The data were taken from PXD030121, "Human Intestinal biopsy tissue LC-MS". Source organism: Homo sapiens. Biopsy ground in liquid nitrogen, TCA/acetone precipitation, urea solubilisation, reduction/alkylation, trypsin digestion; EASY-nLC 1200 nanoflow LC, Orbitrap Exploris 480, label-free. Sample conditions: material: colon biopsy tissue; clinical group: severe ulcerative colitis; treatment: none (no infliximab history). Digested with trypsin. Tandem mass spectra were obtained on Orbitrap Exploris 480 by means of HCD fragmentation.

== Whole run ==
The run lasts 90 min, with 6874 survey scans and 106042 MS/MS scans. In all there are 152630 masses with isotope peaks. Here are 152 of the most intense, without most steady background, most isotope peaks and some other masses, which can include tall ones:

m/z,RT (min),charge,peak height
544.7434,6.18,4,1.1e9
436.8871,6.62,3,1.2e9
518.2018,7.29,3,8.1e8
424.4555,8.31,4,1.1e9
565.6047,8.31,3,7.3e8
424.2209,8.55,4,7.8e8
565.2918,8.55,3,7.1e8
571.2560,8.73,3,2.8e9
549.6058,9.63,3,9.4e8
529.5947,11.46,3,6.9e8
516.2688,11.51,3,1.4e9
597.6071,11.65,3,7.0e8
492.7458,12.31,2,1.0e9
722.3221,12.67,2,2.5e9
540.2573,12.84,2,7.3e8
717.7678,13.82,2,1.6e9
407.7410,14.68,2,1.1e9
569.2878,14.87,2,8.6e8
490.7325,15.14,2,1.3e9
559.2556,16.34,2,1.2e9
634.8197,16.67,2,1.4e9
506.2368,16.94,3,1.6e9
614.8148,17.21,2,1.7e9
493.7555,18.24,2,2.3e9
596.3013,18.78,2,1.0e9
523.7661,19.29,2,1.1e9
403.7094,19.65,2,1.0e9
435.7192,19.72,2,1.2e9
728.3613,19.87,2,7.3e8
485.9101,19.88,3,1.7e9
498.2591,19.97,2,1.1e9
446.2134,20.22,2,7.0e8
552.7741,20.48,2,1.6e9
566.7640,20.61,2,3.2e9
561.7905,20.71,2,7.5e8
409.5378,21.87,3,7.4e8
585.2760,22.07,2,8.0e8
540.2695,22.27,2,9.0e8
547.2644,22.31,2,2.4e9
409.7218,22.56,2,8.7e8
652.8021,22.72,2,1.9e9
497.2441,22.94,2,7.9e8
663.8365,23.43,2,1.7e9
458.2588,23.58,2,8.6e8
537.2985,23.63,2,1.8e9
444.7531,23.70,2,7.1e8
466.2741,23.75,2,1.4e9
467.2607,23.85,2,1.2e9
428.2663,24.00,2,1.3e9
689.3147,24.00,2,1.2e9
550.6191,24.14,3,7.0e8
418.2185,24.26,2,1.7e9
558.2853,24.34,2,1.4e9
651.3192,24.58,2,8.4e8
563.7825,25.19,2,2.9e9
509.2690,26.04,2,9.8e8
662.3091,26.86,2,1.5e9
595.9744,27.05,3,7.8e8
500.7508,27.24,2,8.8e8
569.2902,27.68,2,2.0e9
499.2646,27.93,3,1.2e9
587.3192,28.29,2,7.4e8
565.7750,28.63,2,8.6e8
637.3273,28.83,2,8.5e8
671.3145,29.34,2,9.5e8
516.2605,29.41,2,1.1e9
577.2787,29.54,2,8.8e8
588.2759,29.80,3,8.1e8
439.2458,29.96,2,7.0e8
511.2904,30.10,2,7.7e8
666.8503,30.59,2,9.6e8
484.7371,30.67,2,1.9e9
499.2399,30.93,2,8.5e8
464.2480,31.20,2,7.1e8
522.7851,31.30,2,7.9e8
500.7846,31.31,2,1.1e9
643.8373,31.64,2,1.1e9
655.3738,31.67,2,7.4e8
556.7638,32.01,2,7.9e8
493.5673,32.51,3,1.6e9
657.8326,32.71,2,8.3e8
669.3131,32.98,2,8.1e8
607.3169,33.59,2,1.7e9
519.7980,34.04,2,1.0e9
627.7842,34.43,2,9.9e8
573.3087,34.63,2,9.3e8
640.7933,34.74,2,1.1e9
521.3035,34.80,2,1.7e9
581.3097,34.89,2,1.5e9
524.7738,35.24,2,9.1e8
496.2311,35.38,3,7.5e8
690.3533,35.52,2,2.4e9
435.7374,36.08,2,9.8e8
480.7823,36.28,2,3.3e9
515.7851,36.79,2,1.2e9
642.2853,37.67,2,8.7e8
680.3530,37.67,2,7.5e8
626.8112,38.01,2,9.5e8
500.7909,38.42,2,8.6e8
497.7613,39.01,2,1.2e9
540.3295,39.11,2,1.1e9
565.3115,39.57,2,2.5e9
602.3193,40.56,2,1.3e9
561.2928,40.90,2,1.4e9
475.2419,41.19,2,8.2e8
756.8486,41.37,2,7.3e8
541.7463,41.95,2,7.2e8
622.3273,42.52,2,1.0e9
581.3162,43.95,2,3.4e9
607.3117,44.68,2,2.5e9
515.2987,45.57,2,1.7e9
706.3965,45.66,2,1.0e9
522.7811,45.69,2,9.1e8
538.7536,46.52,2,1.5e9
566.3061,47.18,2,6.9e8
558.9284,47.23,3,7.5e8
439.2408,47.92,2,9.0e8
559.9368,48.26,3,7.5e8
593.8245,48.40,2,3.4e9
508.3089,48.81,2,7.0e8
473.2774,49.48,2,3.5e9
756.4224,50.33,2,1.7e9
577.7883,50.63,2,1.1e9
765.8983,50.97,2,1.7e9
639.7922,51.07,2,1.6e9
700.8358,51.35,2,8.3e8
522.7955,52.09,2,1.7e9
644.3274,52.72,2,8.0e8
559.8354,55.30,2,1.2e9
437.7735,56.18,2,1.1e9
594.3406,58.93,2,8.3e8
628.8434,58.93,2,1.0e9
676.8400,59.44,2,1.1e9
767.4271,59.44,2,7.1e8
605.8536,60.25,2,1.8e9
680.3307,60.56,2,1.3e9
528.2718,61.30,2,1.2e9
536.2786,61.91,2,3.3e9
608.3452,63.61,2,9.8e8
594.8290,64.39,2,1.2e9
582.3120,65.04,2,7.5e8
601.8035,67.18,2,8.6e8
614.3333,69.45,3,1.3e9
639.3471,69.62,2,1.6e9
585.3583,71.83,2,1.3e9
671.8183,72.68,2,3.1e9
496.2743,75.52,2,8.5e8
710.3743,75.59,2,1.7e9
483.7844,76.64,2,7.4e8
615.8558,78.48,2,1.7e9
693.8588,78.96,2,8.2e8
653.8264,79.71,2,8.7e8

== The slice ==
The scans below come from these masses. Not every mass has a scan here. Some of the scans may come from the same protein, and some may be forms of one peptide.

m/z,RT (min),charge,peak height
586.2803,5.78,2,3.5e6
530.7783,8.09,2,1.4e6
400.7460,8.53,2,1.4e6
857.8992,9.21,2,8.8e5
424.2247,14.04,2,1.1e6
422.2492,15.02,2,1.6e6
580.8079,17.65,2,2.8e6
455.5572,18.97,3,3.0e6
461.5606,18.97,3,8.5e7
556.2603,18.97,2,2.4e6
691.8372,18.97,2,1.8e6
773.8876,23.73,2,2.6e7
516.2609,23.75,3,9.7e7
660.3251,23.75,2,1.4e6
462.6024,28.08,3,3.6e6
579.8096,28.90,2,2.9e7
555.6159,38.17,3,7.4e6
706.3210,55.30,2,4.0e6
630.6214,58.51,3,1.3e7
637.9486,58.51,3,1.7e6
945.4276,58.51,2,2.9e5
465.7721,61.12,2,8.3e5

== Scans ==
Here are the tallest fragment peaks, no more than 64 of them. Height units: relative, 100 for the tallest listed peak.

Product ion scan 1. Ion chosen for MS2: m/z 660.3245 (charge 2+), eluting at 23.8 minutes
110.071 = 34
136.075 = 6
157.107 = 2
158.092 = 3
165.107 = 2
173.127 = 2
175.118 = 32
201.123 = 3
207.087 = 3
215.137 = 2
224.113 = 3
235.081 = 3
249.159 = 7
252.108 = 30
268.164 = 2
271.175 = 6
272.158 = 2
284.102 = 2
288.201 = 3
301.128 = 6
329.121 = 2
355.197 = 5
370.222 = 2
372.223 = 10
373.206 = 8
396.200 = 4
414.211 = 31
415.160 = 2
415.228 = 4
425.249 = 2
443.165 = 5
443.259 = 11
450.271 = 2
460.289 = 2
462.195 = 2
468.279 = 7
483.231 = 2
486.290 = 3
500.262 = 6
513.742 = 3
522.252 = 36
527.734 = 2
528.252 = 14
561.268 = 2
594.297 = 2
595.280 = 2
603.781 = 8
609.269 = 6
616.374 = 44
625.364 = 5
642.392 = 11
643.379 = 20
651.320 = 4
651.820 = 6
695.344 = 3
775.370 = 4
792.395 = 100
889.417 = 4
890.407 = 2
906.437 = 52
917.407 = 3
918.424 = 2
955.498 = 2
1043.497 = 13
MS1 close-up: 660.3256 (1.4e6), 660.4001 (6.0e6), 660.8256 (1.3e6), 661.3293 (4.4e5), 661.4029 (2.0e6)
Peaks accounted for: 175.12 (y(1)) | 594.30 (y(5)) | 695.34 (y(6)) | 792.40 (y(7)) | 906.44 (y(8)) | 1043.50 (y(9)) | 522.25 (y(9)++) | 603.78 (y(10)++) | 414.21 (b(3)) | 528.25 (b(4)) | 157.11 (y(1)-H2O) | 158.09 (y(1)-NH3) | 775.37 (y(7)-NH3) | 889.42 (y(8)-NH3) | 513.74 (y(9)-NH3++) | 396.20 (b(3)-H2O) | 249.16 (a(2)) | 500.26 (a(4)) | 651.32 (precursor-H2O++) | 224.11 (int. HN-CO) | 252.11 (int. HN) | 301.13 (int. YH) | 110.07 (Imm-H) | 136.08 (Imm-Y)
Leading candidate: IYHNPTANSFR - 0.99
Protein: Vasodilator-stimulated phosphoprotein (VASP, P50552)

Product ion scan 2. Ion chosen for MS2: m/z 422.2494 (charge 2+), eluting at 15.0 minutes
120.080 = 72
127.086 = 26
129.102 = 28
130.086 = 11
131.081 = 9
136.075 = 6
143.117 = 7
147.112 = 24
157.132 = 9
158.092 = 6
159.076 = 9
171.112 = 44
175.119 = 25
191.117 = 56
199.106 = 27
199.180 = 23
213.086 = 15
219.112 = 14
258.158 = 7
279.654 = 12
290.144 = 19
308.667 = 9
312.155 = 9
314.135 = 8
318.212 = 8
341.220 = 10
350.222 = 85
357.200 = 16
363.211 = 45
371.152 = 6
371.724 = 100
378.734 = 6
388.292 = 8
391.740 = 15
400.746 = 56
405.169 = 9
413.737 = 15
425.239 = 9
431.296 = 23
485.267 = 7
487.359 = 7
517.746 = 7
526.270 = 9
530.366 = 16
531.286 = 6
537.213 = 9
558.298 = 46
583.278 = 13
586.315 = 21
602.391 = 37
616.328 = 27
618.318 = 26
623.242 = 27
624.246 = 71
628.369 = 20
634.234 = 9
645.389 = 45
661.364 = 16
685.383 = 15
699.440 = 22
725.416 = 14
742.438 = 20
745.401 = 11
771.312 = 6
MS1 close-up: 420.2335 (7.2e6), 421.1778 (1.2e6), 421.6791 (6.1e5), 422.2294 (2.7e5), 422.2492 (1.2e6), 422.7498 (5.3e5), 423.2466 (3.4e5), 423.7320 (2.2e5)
Peaks accounted for: 147.11 (y(1)) | 318.21 (y(2)) | 431.30 (y(3)) | 530.37 (y(4)) | 645.39 (y(5)) | 742.44 (y(6)) | 371.72 (y(6)++) | 199.11 (b(2)) | 314.14 (b(3)) | 129.10 (y(1)-H2O) | 130.09 (y(1)-NH3) | 628.37 (y(5)-NH3) | 725.42 (y(6)-NH3) | 363.21 (y(6)-NH3++) | 171.11 (a(2)) | 413.74 (precursor-NH3++) | 312.16 (int. PDV) | 425.24 (int. PDVL)
Leading candidate: TPDVLK[+43.0058]K - 0.90
Protein: Stress-induced-phosphoprotein 1 (STIP1, P31948)

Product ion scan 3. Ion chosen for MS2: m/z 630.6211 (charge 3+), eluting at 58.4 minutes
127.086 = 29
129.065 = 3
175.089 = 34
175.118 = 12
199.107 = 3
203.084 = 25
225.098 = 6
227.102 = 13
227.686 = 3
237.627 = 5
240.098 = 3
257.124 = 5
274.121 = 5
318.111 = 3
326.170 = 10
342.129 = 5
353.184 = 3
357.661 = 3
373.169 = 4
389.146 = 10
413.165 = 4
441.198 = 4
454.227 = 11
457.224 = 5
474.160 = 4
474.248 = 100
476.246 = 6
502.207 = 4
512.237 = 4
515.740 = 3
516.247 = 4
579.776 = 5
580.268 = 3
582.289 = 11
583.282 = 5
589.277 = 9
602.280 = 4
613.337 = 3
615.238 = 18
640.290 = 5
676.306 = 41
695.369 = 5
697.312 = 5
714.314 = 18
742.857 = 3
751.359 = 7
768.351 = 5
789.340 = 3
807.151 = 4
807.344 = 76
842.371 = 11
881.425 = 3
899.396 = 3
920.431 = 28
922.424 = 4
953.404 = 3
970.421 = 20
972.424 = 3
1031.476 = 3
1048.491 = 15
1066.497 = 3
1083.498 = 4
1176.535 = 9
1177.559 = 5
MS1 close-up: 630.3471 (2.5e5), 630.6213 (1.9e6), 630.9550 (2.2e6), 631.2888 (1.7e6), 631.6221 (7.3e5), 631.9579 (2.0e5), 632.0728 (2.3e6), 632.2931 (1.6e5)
Peaks accounted for: 175.12 (y(1)) | 474.25 (y(4)) | 237.63 (y(4)++) | 589.28 (y(5)) | 676.31 (y(6)) | 807.34 (y(7)) | 920.43 (y(8)) | 1048.49 (y(9)) | 1176.54 (y(10)) | 751.36 (y(13)++) | 203.08 (b(2)) | 274.12 (b(3)) | 389.15 (b(4)) | 615.24 (b(6)) | 714.31 (b(7)) | 842.37 (b(8)) | 970.42 (b(9)) | 1083.50 (b(10)) | 457.22 (y(4)-NH3) | 789.34 (y(7)-H2O) | 1031.48 (y(9)-NH3) | 515.74 (y(9)-H2O++) | 579.78 (y(10)-H2O++) | 580.27 (y(10)-NH3++) | 742.86 (y(13)-NH3++) | 953.40 (b(9)-NH3) | 1066.50 (b(10)-NH3) | 175.09 (a(2)) | 199.11 (int. PE-CO) | 227.10 (int. PE) | 257.12 (int. QQ) | 318.11 (int. MAD) | 326.17 (int. PEV) | 342.13 (int. DPE) | 413.17 (int. ADPE) | 441.20 (int. DPEV) | 454.23 (int. PEVQ) | 582.29 (int. PEVQQ) | 695.37 (int. PEVQQI)
Leading candidate: AMADPEVQQIMSDPAMR - 0.99
Protein: Stress-induced-phosphoprotein 1 (STIP1, P31948)

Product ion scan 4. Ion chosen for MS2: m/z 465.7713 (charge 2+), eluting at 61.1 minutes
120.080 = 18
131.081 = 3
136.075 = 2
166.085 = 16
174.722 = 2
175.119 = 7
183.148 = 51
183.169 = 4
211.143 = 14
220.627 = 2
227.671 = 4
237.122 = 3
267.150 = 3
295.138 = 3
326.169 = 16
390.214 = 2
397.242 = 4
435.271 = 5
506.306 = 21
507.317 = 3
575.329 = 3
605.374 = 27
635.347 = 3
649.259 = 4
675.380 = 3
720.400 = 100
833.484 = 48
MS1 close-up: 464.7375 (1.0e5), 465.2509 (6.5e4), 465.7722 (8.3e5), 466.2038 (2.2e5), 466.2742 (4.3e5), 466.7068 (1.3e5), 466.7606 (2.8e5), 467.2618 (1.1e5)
Peaks accounted for: 175.12 (y(1)) | 435.27 (y(3)) | 506.31 (y(4)) | 605.37 (y(5)) | 720.40 (y(6)) | 833.48 (y(7)) | 211.14 (b(2)) | 326.17 (b(3)) | 183.15 (a(2)) | 120.08 (Imm-F)
Leading candidate: PLDVAFLR - 0.99
Protein: Septin-1 (SEPTIN1, Q8WYJ6)

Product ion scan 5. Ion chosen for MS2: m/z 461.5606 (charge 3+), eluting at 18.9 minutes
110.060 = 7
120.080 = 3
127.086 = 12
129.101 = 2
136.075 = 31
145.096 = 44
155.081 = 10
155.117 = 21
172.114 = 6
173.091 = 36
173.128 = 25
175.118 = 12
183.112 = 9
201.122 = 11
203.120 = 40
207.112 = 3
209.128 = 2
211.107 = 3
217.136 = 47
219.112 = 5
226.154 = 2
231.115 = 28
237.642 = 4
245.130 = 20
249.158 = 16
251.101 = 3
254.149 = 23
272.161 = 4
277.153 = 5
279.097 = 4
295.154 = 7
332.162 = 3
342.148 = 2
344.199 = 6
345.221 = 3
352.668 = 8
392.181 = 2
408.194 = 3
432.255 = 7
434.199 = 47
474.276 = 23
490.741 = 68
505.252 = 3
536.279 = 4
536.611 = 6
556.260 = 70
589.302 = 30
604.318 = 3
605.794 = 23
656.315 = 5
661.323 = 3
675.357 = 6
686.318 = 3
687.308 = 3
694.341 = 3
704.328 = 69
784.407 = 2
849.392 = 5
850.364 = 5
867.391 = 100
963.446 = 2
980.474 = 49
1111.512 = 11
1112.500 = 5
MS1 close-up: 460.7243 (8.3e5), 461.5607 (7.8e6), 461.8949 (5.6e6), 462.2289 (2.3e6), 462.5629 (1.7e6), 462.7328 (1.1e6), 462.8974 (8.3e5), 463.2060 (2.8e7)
Peaks accounted for: 175.12 (y(1)) | 209.13 (y(3)++) | 474.28 (y(4)) | 237.64 (y(4)++) | 589.30 (y(5)) | 295.15 (y(5)++) | 704.33 (y(6)) | 352.67 (y(6)++) | 867.39 (y(7)) | 434.20 (y(7)++) | 980.47 (y(8)) | 490.74 (y(8)++) | 1111.51 (y(9)) | 556.26 (y(9)++) | 605.79 (y(10)++) | 656.32 (y(11)++) | 173.09 (b(2)) | 272.16 (b(3)) | 686.32 (y(6)-H2O) | 687.31 (y(6)-NH3) | 850.36 (y(7)-NH3) | 963.45 (y(8)-NH3) | 155.08 (b(2)-H2O) | 254.15 (b(3)-H2O) | 145.10 (a(2)) | 173.13 (int. TV-CO) | 183.11 (int. TV-H2O) | 201.12 (int. TV) | 203.12 (int. VM-CO) | 217.14 (int. ML-CO) | 231.12 (int. VM) | 245.13 (int. ML) | 249.16 (int. LY-CO) | 251.10 (int. YD-CO) | 277.15 (int. LY) | 279.10 (int. YD) | 332.16 (int. TVM) | 344.20 (int. VML) | 392.18 (int. LYD) | 408.19 (int. MLY) | 136.08 (Imm-Y)
Leading candidate: ATVMLYDDGNKR - 0.99
Protein: Vasodilator-stimulated phosphoprotein (VASP, P50552)

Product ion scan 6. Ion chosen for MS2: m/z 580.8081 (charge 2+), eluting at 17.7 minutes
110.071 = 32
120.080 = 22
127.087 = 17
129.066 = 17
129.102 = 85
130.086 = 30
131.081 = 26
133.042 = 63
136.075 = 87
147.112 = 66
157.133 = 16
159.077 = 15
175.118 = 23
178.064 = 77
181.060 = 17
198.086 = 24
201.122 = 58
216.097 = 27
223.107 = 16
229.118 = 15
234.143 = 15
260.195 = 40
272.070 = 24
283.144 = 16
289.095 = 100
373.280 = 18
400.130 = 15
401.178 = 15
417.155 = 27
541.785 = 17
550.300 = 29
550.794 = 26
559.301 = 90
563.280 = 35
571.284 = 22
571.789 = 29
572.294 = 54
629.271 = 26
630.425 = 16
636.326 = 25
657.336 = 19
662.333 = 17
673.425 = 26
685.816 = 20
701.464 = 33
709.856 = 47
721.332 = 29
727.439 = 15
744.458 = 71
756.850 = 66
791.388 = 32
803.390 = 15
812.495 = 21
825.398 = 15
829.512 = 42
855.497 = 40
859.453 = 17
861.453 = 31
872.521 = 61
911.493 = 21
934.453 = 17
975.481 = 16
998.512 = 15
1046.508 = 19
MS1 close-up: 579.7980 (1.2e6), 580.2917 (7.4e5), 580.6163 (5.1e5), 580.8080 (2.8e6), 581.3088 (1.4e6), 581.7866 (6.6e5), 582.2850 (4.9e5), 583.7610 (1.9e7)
Peaks accounted for: 147.11 (y(1)) | 260.20 (y(2)) | 373.28 (y(3)) | 673.43 (y(5)) | 744.46 (y(6)) | 872.52 (y(7)) | 289.10 (b(2)) | 417.16 (b(3)) | 129.10 (y(1)-H2O) | 130.09 (y(1)-NH3) | 727.44 (y(6)-NH3) | 855.50 (y(7)-NH3) | 272.07 (b(2)-NH3) | 400.13 (b(3)-NH3) | 133.04 (a(1)) | 572.29 (precursor-NH3++)
Leading candidate: C[+57.0215]QQAEK[+43.0058]ILK - 0.90
Protein: Stress-induced-phosphoprotein 1 (STIP1, P31948)

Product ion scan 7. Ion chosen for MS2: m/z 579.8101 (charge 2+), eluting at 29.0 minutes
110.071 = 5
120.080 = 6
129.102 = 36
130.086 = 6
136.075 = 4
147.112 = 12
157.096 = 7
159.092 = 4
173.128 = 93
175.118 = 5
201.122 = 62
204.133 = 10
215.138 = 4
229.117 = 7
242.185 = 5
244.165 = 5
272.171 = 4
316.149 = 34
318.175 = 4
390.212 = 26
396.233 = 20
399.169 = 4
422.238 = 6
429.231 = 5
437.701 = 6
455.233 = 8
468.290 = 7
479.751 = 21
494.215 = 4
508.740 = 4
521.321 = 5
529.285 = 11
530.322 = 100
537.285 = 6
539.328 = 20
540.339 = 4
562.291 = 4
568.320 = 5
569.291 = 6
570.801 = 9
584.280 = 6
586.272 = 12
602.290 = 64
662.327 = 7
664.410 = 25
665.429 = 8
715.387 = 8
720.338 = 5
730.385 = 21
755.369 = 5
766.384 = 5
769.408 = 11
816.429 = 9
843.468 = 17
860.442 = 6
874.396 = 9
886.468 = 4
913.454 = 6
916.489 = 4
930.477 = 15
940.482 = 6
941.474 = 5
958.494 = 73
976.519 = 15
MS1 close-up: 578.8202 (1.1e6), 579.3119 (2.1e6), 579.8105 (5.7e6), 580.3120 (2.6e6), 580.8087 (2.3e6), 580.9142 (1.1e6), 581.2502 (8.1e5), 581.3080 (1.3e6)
Peaks accounted for: 147.11 (y(1)) | 204.13 (y(2)) | 390.21 (y(3)) | 602.29 (y(5)) | 730.39 (y(6)) | 843.47 (y(7)) | 422.24 (y(7)++) | 958.49 (y(8)) | 479.75 (y(8)++) | 529.29 (y(9)++) | 201.12 (b(2)) | 316.15 (b(3)) | 429.23 (b(4)) | 769.41 (b(7)) | 129.10 (y(1)-H2O) | 130.09 (y(1)-NH3) | 584.28 (y(5)-H2O) | 940.48 (y(8)-H2O) | 941.47 (y(8)-NH3) | 173.13 (a(2)) | 570.80 (precursor-H2O++) | 229.12 (int. DL) | 242.19 (int. LK) | 159.09 (Imm-W)
Leading candidate: TVDLKPDWGK - 0.99
Protein: Stress-induced-phosphoprotein 1 (STIP1, P31948)

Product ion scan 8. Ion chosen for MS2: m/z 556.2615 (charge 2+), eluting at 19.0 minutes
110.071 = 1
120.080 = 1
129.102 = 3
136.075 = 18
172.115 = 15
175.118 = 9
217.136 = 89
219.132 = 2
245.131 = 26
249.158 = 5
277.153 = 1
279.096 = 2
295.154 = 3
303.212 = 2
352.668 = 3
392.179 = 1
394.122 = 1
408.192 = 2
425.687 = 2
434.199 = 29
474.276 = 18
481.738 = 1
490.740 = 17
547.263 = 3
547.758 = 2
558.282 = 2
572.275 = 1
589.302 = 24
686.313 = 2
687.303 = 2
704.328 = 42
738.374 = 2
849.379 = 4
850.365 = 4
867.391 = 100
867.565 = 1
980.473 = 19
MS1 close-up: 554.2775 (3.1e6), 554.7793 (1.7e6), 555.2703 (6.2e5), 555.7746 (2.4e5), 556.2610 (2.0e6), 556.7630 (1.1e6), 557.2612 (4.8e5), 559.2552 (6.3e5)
Against scan 5, the neutral mass is about 271.15 Da lighter. The two peak together, so the shorter may have broken off the longer in the ion source. Shared peaks include scan 5's y(5), y(5)++, y(6), y(6)++, y(7), y(7)++, y(8) and y(8)++.
Peaks accounted for: 175.12 (y(1)) | 303.21 (y(2)) | 474.28 (y(4)) | 589.30 (y(5)) | 295.15 (y(5)++) | 704.33 (y(6)) | 352.67 (y(6)++) | 867.39 (y(7)) | 434.20 (y(7)++) | 980.47 (y(8)) | 490.74 (y(8)++) | 245.13 (b(2)) | 408.19 (b(3)) | 572.28 (y(5)-NH3) | 686.31 (y(6)-H2O) | 687.30 (y(6)-NH3) | 849.38 (y(7)-H2O) | 850.37 (y(7)-NH3) | 425.69 (y(7)-NH3++) | 481.74 (y(8)-H2O++) | 217.14 (a(2)) | 249.16 (int. LY-CO) | 277.15 (int. LY) | 279.10 (int. YD) | 392.18 (int. LYD) | 394.12 (int. YDD) | 136.08 (Imm-Y)
Leading candidate: MLYDDGNKR - 0.99
Protein: Vasodilator-stimulated phosphoprotein (VASP, P50552)

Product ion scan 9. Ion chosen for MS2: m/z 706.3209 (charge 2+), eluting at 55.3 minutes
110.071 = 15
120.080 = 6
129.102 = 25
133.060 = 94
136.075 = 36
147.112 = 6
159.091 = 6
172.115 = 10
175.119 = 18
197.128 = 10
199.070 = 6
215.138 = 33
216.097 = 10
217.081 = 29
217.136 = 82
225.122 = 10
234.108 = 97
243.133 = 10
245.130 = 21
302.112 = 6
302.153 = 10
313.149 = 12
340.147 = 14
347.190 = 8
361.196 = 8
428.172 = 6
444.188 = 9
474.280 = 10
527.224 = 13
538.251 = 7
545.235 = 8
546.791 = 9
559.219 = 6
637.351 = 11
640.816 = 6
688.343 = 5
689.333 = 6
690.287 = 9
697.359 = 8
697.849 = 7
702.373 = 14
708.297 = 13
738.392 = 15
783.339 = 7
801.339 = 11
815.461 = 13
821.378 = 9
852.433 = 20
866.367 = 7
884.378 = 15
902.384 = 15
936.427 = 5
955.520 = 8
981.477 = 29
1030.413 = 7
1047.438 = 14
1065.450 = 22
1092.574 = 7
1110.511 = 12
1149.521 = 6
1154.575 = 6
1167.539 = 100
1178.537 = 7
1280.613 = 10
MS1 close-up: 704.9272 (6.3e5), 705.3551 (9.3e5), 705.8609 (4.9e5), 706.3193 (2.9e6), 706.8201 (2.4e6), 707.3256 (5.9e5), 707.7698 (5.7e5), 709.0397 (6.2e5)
Peaks accounted for: 133.06 (y(1)) | 234.11 (y(2)) | 347.19 (y(3)) | 243.13 (b(2)) | 801.34 (b(7)) | 902.38 (b(8)) | 1065.45 (b(9)) | 1178.54 (b(10)) | 216.10 (y(2)-H2O) | 217.08 (y(2)-NH3) | 225.12 (b(2)-H2O) | 340.15 (b(3)-H2O) | 538.25 (b(5)-H2O) | 884.38 (b(8)-H2O) | 1047.44 (b(9)-H2O) | 215.14 (a(2)) | 313.15 (int. PTN) | 428.17 (int. DPTN) | 444.19 (int. PTNM) | 545.24 (int. PTNMT) | 708.30 (int. PTNMTY) | 136.08 (Imm-Y)
Leading candidate: ELDPTNMTYITN - 0.99
Protein: Stress-induced-phosphoprotein 1 (STIP1, P31948)

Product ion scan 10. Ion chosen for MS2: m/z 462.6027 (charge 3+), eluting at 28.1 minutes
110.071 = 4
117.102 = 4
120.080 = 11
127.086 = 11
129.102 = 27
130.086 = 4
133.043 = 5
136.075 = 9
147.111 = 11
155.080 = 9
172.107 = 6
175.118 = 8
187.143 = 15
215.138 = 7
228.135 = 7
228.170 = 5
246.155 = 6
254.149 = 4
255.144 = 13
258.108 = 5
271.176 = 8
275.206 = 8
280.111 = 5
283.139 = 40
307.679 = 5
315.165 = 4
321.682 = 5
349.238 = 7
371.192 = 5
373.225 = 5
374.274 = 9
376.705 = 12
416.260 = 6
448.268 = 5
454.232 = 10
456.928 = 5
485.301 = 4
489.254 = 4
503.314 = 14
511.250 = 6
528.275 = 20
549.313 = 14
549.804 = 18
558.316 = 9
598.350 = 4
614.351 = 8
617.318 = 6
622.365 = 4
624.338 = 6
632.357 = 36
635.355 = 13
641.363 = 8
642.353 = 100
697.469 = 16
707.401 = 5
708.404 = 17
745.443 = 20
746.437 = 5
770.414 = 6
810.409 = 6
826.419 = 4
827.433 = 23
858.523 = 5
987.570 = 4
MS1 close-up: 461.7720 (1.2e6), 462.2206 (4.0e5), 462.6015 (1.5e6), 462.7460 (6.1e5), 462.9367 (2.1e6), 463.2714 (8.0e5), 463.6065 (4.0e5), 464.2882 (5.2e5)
Peaks accounted for: 147.11 (y(1)) | 275.21 (y(2)) | 374.27 (y(3)) | 503.31 (y(4)) | 632.36 (y(5)) | 745.44 (y(6)) | 373.23 (y(6)++) | 858.52 (y(7)) | 987.57 (y(8)) | 558.32 (y(9)++) | 622.37 (y(10)++) | 271.18 (b(2)) | 528.28 (b(4)) | 641.36 (b(5)) | 129.10 (y(1)-H2O) | 130.09 (y(1)-NH3) | 485.30 (y(4)-H2O) | 614.35 (y(5)-H2O) | 307.68 (y(5)-H2O++) | 549.31 (y(9)-H2O++) | 549.80 (y(9)-NH3++) | 254.15 (b(2)-NH3) | 127.09 (b(2)-H2O++) | 511.25 (b(4)-NH3) | 624.34 (b(5)-NH3) | 456.93 (precursor-NH3+++) | 371.19 (int. QEL)
Leading candidate: [+43.0058]-VKQELLEEVKK - 0.80; or VK[+43.0058]QELLEEVKK - 0.05
The site of the modification is ambiguous.
Protein: Vasodilator-stimulated phosphoprotein (VASP, P50552)

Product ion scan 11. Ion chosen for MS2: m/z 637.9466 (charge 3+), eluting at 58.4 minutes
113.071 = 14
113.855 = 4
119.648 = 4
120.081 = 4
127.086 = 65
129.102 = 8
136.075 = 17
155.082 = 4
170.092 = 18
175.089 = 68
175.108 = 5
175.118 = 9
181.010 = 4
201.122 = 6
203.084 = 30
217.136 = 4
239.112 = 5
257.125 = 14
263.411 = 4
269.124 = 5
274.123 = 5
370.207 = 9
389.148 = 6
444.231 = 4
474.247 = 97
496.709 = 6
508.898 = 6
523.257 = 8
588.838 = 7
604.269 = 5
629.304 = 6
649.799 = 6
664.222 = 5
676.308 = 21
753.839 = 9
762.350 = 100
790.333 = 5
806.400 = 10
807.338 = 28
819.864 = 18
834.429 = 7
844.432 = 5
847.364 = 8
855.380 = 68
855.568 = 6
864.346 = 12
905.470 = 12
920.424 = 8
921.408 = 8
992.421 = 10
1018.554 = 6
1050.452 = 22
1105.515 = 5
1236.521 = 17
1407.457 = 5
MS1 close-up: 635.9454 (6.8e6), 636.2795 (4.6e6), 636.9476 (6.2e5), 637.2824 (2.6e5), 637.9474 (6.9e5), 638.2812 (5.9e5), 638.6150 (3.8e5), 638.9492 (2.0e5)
Compared with scan 3, this peptide measures about 21.98 Da heavier. The peaks in common include scan 3's b(2), b(3), b(4), y(1), y(4), y(6), y(7) and y(8). Shifted by that mass, divided by the ion's charge: scan 3's b(8) to 864.35, b(9) to 992.42, y(13)++ to 762.35.
Peaks accounted for: 175.12 (y(1)) | 474.25 (y(4)) | 676.31 (y(6)) | 807.34 (y(7)) | 920.42 (y(8)) | 762.35 (y(13)++) | 819.86 (y(14)++) | 855.38 (y(15)++) | 203.08 (b(2)) | 274.12 (b(3)) | 389.15 (b(4)) | 864.35 (b(8)) | 992.42 (b(9)) | 1236.52 (b(11)) | 790.33 (y(7)-NH3) | 629.30 (y(11)-H2O++) | 753.84 (y(13)-NH3++) | 175.09 (a(2)) | 257.13 (int. QQ) | 370.21 (int. QQI) | 604.27 (int. PE[+21.9819]VQQ)
Leading candidate: AMADPEVQQIMSDPAMR with a sodium ion in place of a proton (+21.982 Da); the site is not settled - 0.90
Protein: Stress-induced-phosphoprotein 1 (STIP1, P31948)

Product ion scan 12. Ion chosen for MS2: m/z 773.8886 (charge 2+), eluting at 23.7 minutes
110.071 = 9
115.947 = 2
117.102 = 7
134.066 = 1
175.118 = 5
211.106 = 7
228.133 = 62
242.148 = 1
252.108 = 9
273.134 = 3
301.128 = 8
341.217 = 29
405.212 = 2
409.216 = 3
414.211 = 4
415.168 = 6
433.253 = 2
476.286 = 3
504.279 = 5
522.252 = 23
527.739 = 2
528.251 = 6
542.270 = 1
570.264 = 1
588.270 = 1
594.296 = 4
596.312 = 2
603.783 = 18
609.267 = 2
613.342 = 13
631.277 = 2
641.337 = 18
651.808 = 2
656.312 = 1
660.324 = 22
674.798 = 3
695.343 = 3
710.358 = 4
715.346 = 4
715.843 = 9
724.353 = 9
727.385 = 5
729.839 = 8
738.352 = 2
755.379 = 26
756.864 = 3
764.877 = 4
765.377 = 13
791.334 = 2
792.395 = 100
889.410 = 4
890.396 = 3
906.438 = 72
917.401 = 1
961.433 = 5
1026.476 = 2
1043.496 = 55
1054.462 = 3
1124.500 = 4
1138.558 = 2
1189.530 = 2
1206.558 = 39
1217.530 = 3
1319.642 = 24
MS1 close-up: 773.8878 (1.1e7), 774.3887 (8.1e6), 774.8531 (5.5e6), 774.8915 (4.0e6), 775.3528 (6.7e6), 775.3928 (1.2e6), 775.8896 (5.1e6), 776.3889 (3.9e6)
Relative to scan 1, this peptide measures about 227.13 Da heavier. The two peak together, so the shorter may have broken off the longer in the ion source. The peaks in common include scan 1's y(1), y(5), y(6), y(7), y(8), y(9), y(9)++ and y(10)++. Shifted by that mass: that scan's b(3) to 641.34 (b(5) here), b(4) to 755.38 (b(6) here).
Peaks accounted for: 175.12 (y(1)) | 409.22 (y(3)) | 594.30 (y(5)) | 695.34 (y(6)) | 792.40 (y(7)) | 906.44 (y(8)) | 1043.50 (y(9)) | 522.25 (y(9)++) | 1206.56 (y(10)) | 603.78 (y(10)++) | 1319.64 (y(11)) | 660.32 (y(11)++) | 724.35 (y(12)++) | 228.13 (b(2)) | 341.22 (b(3)) | 504.28 (b(4)) | 641.34 (b(5)) | 755.38 (b(6)) | 1138.56 (b(10)) | 889.41 (y(8)-NH3) | 1026.48 (y(9)-NH3) | 1189.53 (y(10)-NH3) | 651.81 (y(11)-NH3++) | 715.35 (y(12)-H2O++) | 715.84 (y(12)-NH3++) | 211.11 (b(2)-NH3) | 738.35 (b(6)-NH3) | 476.29 (a(4)) | 613.34 (a(5)) | 727.39 (a(6)) | 764.88 (precursor-H2O++) | 765.38 (precursor-NH3++) | 242.15 (int. QI) | 252.11 (int. HN) | 273.13 (int. YH-CO) | 301.13 (int. YH) | 405.21 (int. QIY) | 414.21 (int. IYH) | 415.17 (int. YHN) | 528.25 (int. IYHN) | 542.27 (int. QIYH) | 110.07 (Imm-H)
Leading candidate: VQIYHNPTANSFR - 0.99
Protein: Vasodilator-stimulated phosphoprotein (VASP, P50552)

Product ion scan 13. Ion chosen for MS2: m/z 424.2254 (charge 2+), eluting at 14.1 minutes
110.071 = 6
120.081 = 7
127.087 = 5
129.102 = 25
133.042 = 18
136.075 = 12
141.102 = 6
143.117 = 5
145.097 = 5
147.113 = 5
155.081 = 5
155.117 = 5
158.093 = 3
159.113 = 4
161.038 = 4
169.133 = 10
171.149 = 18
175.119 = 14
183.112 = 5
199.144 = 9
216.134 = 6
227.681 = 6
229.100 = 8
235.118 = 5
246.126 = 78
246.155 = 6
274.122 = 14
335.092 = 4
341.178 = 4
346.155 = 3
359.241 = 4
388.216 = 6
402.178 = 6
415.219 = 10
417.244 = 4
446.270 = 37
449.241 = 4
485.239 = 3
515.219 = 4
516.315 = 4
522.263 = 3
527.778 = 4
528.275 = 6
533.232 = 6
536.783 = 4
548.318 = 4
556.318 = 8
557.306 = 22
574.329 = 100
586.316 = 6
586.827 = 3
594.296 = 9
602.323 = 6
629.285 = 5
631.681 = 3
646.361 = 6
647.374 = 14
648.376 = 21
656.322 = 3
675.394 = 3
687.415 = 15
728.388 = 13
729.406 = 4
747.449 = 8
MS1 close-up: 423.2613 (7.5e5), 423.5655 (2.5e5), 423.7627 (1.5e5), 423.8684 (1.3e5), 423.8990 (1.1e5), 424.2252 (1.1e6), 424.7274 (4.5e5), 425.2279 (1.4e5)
Peaks accounted for: 175.12 (y(1)) | 246.16 (y(2)) | 359.24 (y(3)) | 446.27 (y(4)) | 574.33 (y(5)) | 687.42 (y(6)) | 274.12 (b(2)) | 402.18 (b(3)) | 158.09 (y(1)-NH3) | 556.32 (y(5)-H2O) | 557.31 (y(5)-NH3) | 133.04 (a(1)) | 246.13 (a(2)) | 415.22 (precursor-H2O++)
Leading candidate: C[+57.0215]LQSLAR - 0.99
Protein: Septin-1 (SEPTIN1, Q8WYJ6)

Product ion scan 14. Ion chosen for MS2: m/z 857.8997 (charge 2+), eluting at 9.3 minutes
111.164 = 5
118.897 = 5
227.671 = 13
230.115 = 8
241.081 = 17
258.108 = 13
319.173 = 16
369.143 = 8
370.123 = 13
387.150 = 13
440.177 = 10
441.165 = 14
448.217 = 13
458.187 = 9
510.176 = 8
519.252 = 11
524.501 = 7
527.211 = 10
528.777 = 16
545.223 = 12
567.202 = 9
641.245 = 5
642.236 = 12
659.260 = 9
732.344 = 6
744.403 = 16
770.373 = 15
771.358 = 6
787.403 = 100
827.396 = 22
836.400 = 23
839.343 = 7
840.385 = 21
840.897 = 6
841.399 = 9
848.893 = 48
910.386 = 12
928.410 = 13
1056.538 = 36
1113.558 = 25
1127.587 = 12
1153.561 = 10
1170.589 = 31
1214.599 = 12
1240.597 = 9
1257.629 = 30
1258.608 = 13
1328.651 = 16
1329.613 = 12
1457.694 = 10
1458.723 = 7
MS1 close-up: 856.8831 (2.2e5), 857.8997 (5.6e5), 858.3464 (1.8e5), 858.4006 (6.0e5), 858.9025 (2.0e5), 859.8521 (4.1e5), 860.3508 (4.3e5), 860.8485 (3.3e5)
Peaks accounted for: 319.17 (y(3)) | 448.22 (y(4)) | 519.25 (y(5)) | 787.40 (y(7)) | 1056.54 (y(10)) | 528.78 (y(10)++) | 1113.56 (y(11)) | 1170.59 (y(12)) | 1257.63 (y(13)) | 1328.65 (y(14)) | 1457.69 (y(15)) | 258.11 (b(2)) | 387.15 (b(3)) | 458.19 (b(4)) | 545.22 (b(5)) | 659.26 (b(7)) | 928.41 (b(10)) | 770.37 (y(7)-NH3) | 1153.56 (y(12)-NH3) | 1240.60 (y(13)-NH3) | 241.08 (b(2)-NH3) | 369.14 (b(3)-H2O) | 370.12 (b(3)-NH3) | 440.18 (b(4)-H2O) | 441.17 (b(4)-NH3) | 527.21 (b(5)-H2O) | 641.25 (b(7)-H2O) | 642.24 (b(7)-NH3) | 839.34 (b(9)-H2O) | 910.39 (b(10)-H2O) | 230.12 (a(2)) | 848.89 (precursor-H2O++)
Leading candidate: QEEASGGPTAPK[+43.0058]AESGR - 0.90
Protein: Vasodilator-stimulated phosphoprotein (VASP, P50552)

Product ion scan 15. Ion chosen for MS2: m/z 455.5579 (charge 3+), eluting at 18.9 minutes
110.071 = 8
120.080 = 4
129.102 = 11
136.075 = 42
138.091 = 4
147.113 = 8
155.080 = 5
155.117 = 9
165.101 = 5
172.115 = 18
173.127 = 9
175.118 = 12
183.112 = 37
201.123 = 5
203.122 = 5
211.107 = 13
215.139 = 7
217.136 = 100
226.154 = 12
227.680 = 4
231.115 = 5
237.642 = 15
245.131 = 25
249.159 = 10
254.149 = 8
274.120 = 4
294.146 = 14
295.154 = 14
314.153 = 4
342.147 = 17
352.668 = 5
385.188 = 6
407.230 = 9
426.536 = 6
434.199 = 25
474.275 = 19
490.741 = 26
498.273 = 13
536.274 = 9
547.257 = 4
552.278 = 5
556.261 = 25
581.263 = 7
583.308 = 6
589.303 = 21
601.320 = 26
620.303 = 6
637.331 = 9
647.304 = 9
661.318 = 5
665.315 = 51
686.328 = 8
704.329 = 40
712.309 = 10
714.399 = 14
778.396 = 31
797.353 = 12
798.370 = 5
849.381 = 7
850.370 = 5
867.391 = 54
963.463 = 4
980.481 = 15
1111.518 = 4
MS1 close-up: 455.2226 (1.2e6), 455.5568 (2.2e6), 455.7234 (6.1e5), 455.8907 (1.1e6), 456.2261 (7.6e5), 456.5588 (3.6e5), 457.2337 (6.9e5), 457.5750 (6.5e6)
Relative to scan 5, the neutral mass is about 18.01 Da lighter. Recurring here: that scan's y(6), y(6)++, y(7), y(7)++, y(8), y(8)++, y(9) and y(9)++. Moved by the same mass: scan 5's b(2) to 155.08, b(3) to 254.15.
Peaks accounted for: 175.12 (y(1)) | 474.28 (y(4)) | 237.64 (y(4)++) | 589.30 (y(5)) | 295.15 (y(5)++) | 704.33 (y(6)) | 352.67 (y(6)++) | 867.39 (y(7)) | 434.20 (y(7)++) | 980.48 (y(8)) | 490.74 (y(8)++) | 1111.52 (y(9)) | 556.26 (y(9)++) | 155.08 (b(2)) | 254.15 (b(3)) | 385.19 (b(4)) | 498.27 (b(5)) | 849.38 (y(7)-H2O) | 850.37 (y(7)-NH3) | 547.26 (y(9)-H2O++) | 226.15 (a(3)) | 155.12 (int. T[-18.0106]V-CO) | 165.10 (int. T[-18.0106]V-H2O) | 183.11 (int. T[-18.0106]V) | 203.12 (int. VM-CO) | 217.14 (int. ML-CO) | 231.12 (int. VM) | 245.13 (int. ML) | 314.15 (int. T[-18.0106]VM) | 136.08 (Imm-Y)
Leading candidate: AT[-18.0106]VMLYDDGNKR - 0.85
Protein: Vasodilator-stimulated phosphoprotein (VASP, P50552)

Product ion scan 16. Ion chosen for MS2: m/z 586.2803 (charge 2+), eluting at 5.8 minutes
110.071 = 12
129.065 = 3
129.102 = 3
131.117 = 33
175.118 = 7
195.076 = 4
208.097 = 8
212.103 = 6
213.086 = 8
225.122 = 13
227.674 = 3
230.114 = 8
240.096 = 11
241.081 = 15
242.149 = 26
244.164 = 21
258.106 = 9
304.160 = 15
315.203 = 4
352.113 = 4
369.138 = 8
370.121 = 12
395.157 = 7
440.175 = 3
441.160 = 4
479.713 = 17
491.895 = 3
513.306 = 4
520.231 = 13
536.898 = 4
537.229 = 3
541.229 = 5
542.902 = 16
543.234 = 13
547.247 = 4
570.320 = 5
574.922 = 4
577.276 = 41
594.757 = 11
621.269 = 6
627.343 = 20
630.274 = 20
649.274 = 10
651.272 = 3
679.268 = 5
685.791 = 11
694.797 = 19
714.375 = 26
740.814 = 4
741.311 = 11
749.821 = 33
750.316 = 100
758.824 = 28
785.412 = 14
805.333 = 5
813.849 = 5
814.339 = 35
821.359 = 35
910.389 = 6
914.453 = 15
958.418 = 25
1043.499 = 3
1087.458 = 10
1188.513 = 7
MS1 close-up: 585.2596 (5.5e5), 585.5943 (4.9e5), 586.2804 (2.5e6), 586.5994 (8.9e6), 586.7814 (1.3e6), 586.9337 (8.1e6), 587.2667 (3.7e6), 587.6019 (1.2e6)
Relative to scan 14, the neutral mass is about 543.24 Da lighter. Shared peaks include scan 14's b(2). Shifted by that mass: scan 14's y(7) to 244.16 (y(2) here), y(10) to 513.31 (y(5) here), y(11) to 570.32 (y(6) here), y(12) to 627.34 (y(7) here), y(13) to 714.38 (y(8) here).
Peaks accounted for: 244.16 (y(2)) | 315.20 (y(3)) | 513.31 (y(5)) | 570.32 (y(6)) | 627.34 (y(7)) | 714.38 (y(8)) | 785.41 (y(9)) | 914.45 (y(10)) | 1043.50 (y(11)) | 258.11 (b(2)) | 129.10 (y(1)-H2O) | 240.10 (b(2)-H2O) | 241.08 (b(2)-NH3) | 369.14 (b(3)-H2O) | 370.12 (b(3)-NH3) | 440.18 (b(4)-H2O) | 441.16 (b(4)-NH3) | 910.39 (b(10)-H2O) | 230.11 (a(2)) | 577.28 (precursor-H2O++) | 212.10 (int. GGP)
Leading candidate: QEEASGGPTAPK - 0.99
Protein: Vasodilator-stimulated phosphoprotein (VASP, P50552)
Probable co-eluting peptide: LQQEATEHATESEER (3+), giving 175.12 (y(1)) | 242.15 (b(2)) | 304.16 (y(2)) | 520.23 (y(4)) | 649.27 (y(5)) | 821.36 (y(7)) | 958.42 (y(8)) | 1087.46 (y(9)) | 1188.51 (y(10))

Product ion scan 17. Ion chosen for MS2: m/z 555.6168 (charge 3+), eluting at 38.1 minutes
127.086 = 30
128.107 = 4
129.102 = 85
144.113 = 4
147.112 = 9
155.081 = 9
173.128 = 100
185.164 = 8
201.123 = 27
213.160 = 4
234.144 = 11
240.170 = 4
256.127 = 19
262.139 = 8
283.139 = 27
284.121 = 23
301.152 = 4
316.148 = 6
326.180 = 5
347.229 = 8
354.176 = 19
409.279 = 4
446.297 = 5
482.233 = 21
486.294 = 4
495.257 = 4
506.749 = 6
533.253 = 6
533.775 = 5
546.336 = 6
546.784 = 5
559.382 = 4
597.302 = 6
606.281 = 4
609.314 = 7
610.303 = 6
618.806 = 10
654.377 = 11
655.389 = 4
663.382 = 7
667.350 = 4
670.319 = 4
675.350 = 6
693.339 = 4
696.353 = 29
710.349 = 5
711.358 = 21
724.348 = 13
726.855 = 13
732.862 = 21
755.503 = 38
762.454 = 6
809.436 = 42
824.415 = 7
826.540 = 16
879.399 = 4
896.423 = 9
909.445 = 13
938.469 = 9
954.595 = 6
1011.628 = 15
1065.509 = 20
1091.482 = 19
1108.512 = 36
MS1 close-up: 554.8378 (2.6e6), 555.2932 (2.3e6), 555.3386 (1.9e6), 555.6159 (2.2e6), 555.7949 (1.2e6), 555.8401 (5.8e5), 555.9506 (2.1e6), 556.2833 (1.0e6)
Relative to scan 7, the neutral mass is about 506.22 Da heavier. Shared peaks include that scan's b(2) and b(3). Shifted by that mass, divided by the ion's charge: that scan's y(2) to 710.35 (y(6) here), y(3) to 896.42 (y(7) here), y(5) to 1108.51 (y(9) here), y(7)++ to 675.35 (y(11)++ here), y(8)++ to 732.86 (y(12)++ here).
Peaks accounted for: 482.23 (y(4)) | 710.35 (y(6)) | 896.42 (y(7)) | 1108.51 (y(9)) | 618.81 (y(10)++) | 675.35 (y(11)++) | 732.86 (y(12)++) | 201.12 (b(2)) | 316.15 (b(3)) | 654.38 (b(6)) | 506.75 (b(9)++) | 879.40 (y(7)-NH3) | 1091.48 (y(9)-NH3) | 724.35 (y(12)-NH3++) | 173.13 (a(2))
Leading candidate: TVDLKPDWGK[+43.0058]GYSR - 0.85
Protein: Stress-induced-phosphoprotein 1 (STIP1, P31948)

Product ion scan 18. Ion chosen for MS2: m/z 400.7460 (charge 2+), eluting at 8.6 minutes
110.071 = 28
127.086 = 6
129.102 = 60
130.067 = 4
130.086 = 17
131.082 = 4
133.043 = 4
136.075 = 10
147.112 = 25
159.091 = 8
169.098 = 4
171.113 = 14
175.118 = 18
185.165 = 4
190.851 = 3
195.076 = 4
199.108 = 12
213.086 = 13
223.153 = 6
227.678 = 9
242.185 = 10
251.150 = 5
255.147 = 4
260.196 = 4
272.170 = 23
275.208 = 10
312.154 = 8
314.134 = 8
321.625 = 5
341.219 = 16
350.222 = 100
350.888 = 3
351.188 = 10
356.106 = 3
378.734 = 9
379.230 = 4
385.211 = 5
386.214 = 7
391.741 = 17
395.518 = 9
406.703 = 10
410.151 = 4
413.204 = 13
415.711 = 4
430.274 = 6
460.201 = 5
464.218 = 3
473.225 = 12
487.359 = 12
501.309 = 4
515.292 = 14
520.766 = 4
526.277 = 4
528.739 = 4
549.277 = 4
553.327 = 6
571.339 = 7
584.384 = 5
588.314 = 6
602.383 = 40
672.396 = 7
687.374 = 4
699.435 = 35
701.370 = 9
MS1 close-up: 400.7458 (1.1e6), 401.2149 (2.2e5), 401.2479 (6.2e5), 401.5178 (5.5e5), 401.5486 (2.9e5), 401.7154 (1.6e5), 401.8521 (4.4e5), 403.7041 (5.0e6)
Relative to scan 2, the neutral mass is about 43.01 Da lighter. The peaks in common include that scan's b(2), b(3) and y(1). Shifted by that mass, divided by the ion's charge: that scan's y(2) to 275.21, y(4) to 487.36, y(5) to 602.38, y(6) to 699.44, y(6)++ to 350.22.
Peaks accounted for: 147.11 (y(1)) | 275.21 (y(2)) | 487.36 (y(4)) | 602.38 (y(5)) | 699.44 (y(6)) | 350.22 (y(6)++) | 199.11 (b(2)) | 314.13 (b(3)) | 413.20 (b(4)) | 526.28 (b(5)) | 129.10 (y(1)-H2O) | 130.09 (y(1)-NH3) | 584.38 (y(5)-H2O) | 341.22 (y(6)-H2O++) | 171.11 (a(2)) | 391.74 (precursor-H2O++) | 213.09 (int. PD) | 242.19 (int. LK) | 312.15 (int. PDV)
Leading candidate: TPDVLKK - 0.99
Protein: Stress-induced-phosphoprotein 1 (STIP1, P31948)

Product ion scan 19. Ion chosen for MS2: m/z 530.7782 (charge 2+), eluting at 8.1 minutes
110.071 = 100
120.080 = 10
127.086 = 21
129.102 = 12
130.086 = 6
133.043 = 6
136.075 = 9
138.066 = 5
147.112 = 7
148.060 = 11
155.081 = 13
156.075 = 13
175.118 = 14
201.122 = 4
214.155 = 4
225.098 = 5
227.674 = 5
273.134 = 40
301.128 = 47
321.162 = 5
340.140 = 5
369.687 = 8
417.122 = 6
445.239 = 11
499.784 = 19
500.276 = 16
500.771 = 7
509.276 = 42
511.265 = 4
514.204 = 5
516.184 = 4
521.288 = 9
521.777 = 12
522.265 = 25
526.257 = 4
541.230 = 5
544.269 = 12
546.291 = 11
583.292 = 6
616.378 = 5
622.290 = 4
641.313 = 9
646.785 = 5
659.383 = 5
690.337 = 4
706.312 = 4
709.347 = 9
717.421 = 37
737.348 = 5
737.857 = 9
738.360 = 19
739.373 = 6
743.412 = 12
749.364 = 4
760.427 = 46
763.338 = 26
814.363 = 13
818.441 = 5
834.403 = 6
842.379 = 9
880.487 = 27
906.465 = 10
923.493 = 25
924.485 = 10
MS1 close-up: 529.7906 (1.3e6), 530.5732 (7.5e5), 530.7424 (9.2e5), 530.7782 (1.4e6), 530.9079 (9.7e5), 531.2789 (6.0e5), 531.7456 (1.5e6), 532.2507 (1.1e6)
Peaks accounted for: 175.12 (y(1)) | 659.38 (y(5)) | 760.43 (y(6)) | 923.49 (y(7)) | 301.13 (b(2)) | 906.47 (y(7)-NH3) | 273.13 (a(2)) | 521.78 (precursor-H2O++) | 522.27 (precursor-NH3++) | 110.07 (Imm-H) | 136.08 (Imm-Y)
Leading candidate: HYTEAIK[+43.0058]R - 0.90
Protein: Stress-induced-phosphoprotein 1 (STIP1, P31948)

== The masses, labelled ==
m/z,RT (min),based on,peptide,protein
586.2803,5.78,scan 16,QEEASGGPTAPK,VASP
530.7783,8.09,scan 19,HYTEAIK[+43.0058]R,STIP1
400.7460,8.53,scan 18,TPDVLKK,STIP1
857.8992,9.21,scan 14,QEEASGGPTAPK[+43.0058]AESGR,VASP
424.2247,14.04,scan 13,C[+57.0215]LQSLAR,SEPTIN1
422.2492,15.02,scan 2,TPDVLK[+43.0058]K,STIP1
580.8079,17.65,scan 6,C[+57.0215]QQAEK[+43.0058]ILK,STIP1
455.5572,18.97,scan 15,AT[-18.0106]VMLYDDGNKR,VASP
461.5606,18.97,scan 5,ATVMLYDDGNKR,VASP
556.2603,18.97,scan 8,MLYDDGNKR,VASP
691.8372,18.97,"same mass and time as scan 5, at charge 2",ATVMLYDDGNKR,VASP
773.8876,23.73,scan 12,VQIYHNPTANSFR,VASP
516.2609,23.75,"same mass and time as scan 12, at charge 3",VQIYHNPTANSFR,VASP
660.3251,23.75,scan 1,IYHNPTANSFR,VASP
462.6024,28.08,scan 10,[+43.0058]-VKQELLEEVKK (site uncertain),VASP
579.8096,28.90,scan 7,TVDLKPDWGK,STIP1
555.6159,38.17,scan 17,TVDLKPDWGK[+43.0058]GYSR,STIP1
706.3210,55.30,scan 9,ELDPTNMTYITN,STIP1
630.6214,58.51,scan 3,AMADPEVQQIMSDPAMR,STIP1
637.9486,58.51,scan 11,AMADPEVQQIMSDPAMR with a sodium ion in place of a proton (+21.982 Da); the site is not settled,STIP1
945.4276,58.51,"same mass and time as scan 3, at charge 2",AMADPEVQQIMSDPAMR,STIP1
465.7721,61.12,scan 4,PLDVAFLR,SEPTIN1

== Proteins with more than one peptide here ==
- Scans 1, 5, 8, 10, 12, 14, 15 and 16: 7 peptides of Vasodilator-stimulated phosphoprotein (VASP, P50552). These scans cover residues 11-22, 36-48, 241-257 and 347-357 of its 380 residues.
- Scans 2, 3, 6, 7, 9, 11, 17, 18 and 19: 7 peptides of Stress-induced-phosphoprotein 1 (STIP1, P31948). These scans cover residues 64-77, 253-264, 332-347, 382-389 and 489-505 of its 543 residues.
- Scans 4 and 13: 2 peptides of Septin-1 (SEPTIN1, Q8WYJ6). These scans cover residues 155-162 and 298-304 of its 372 residues.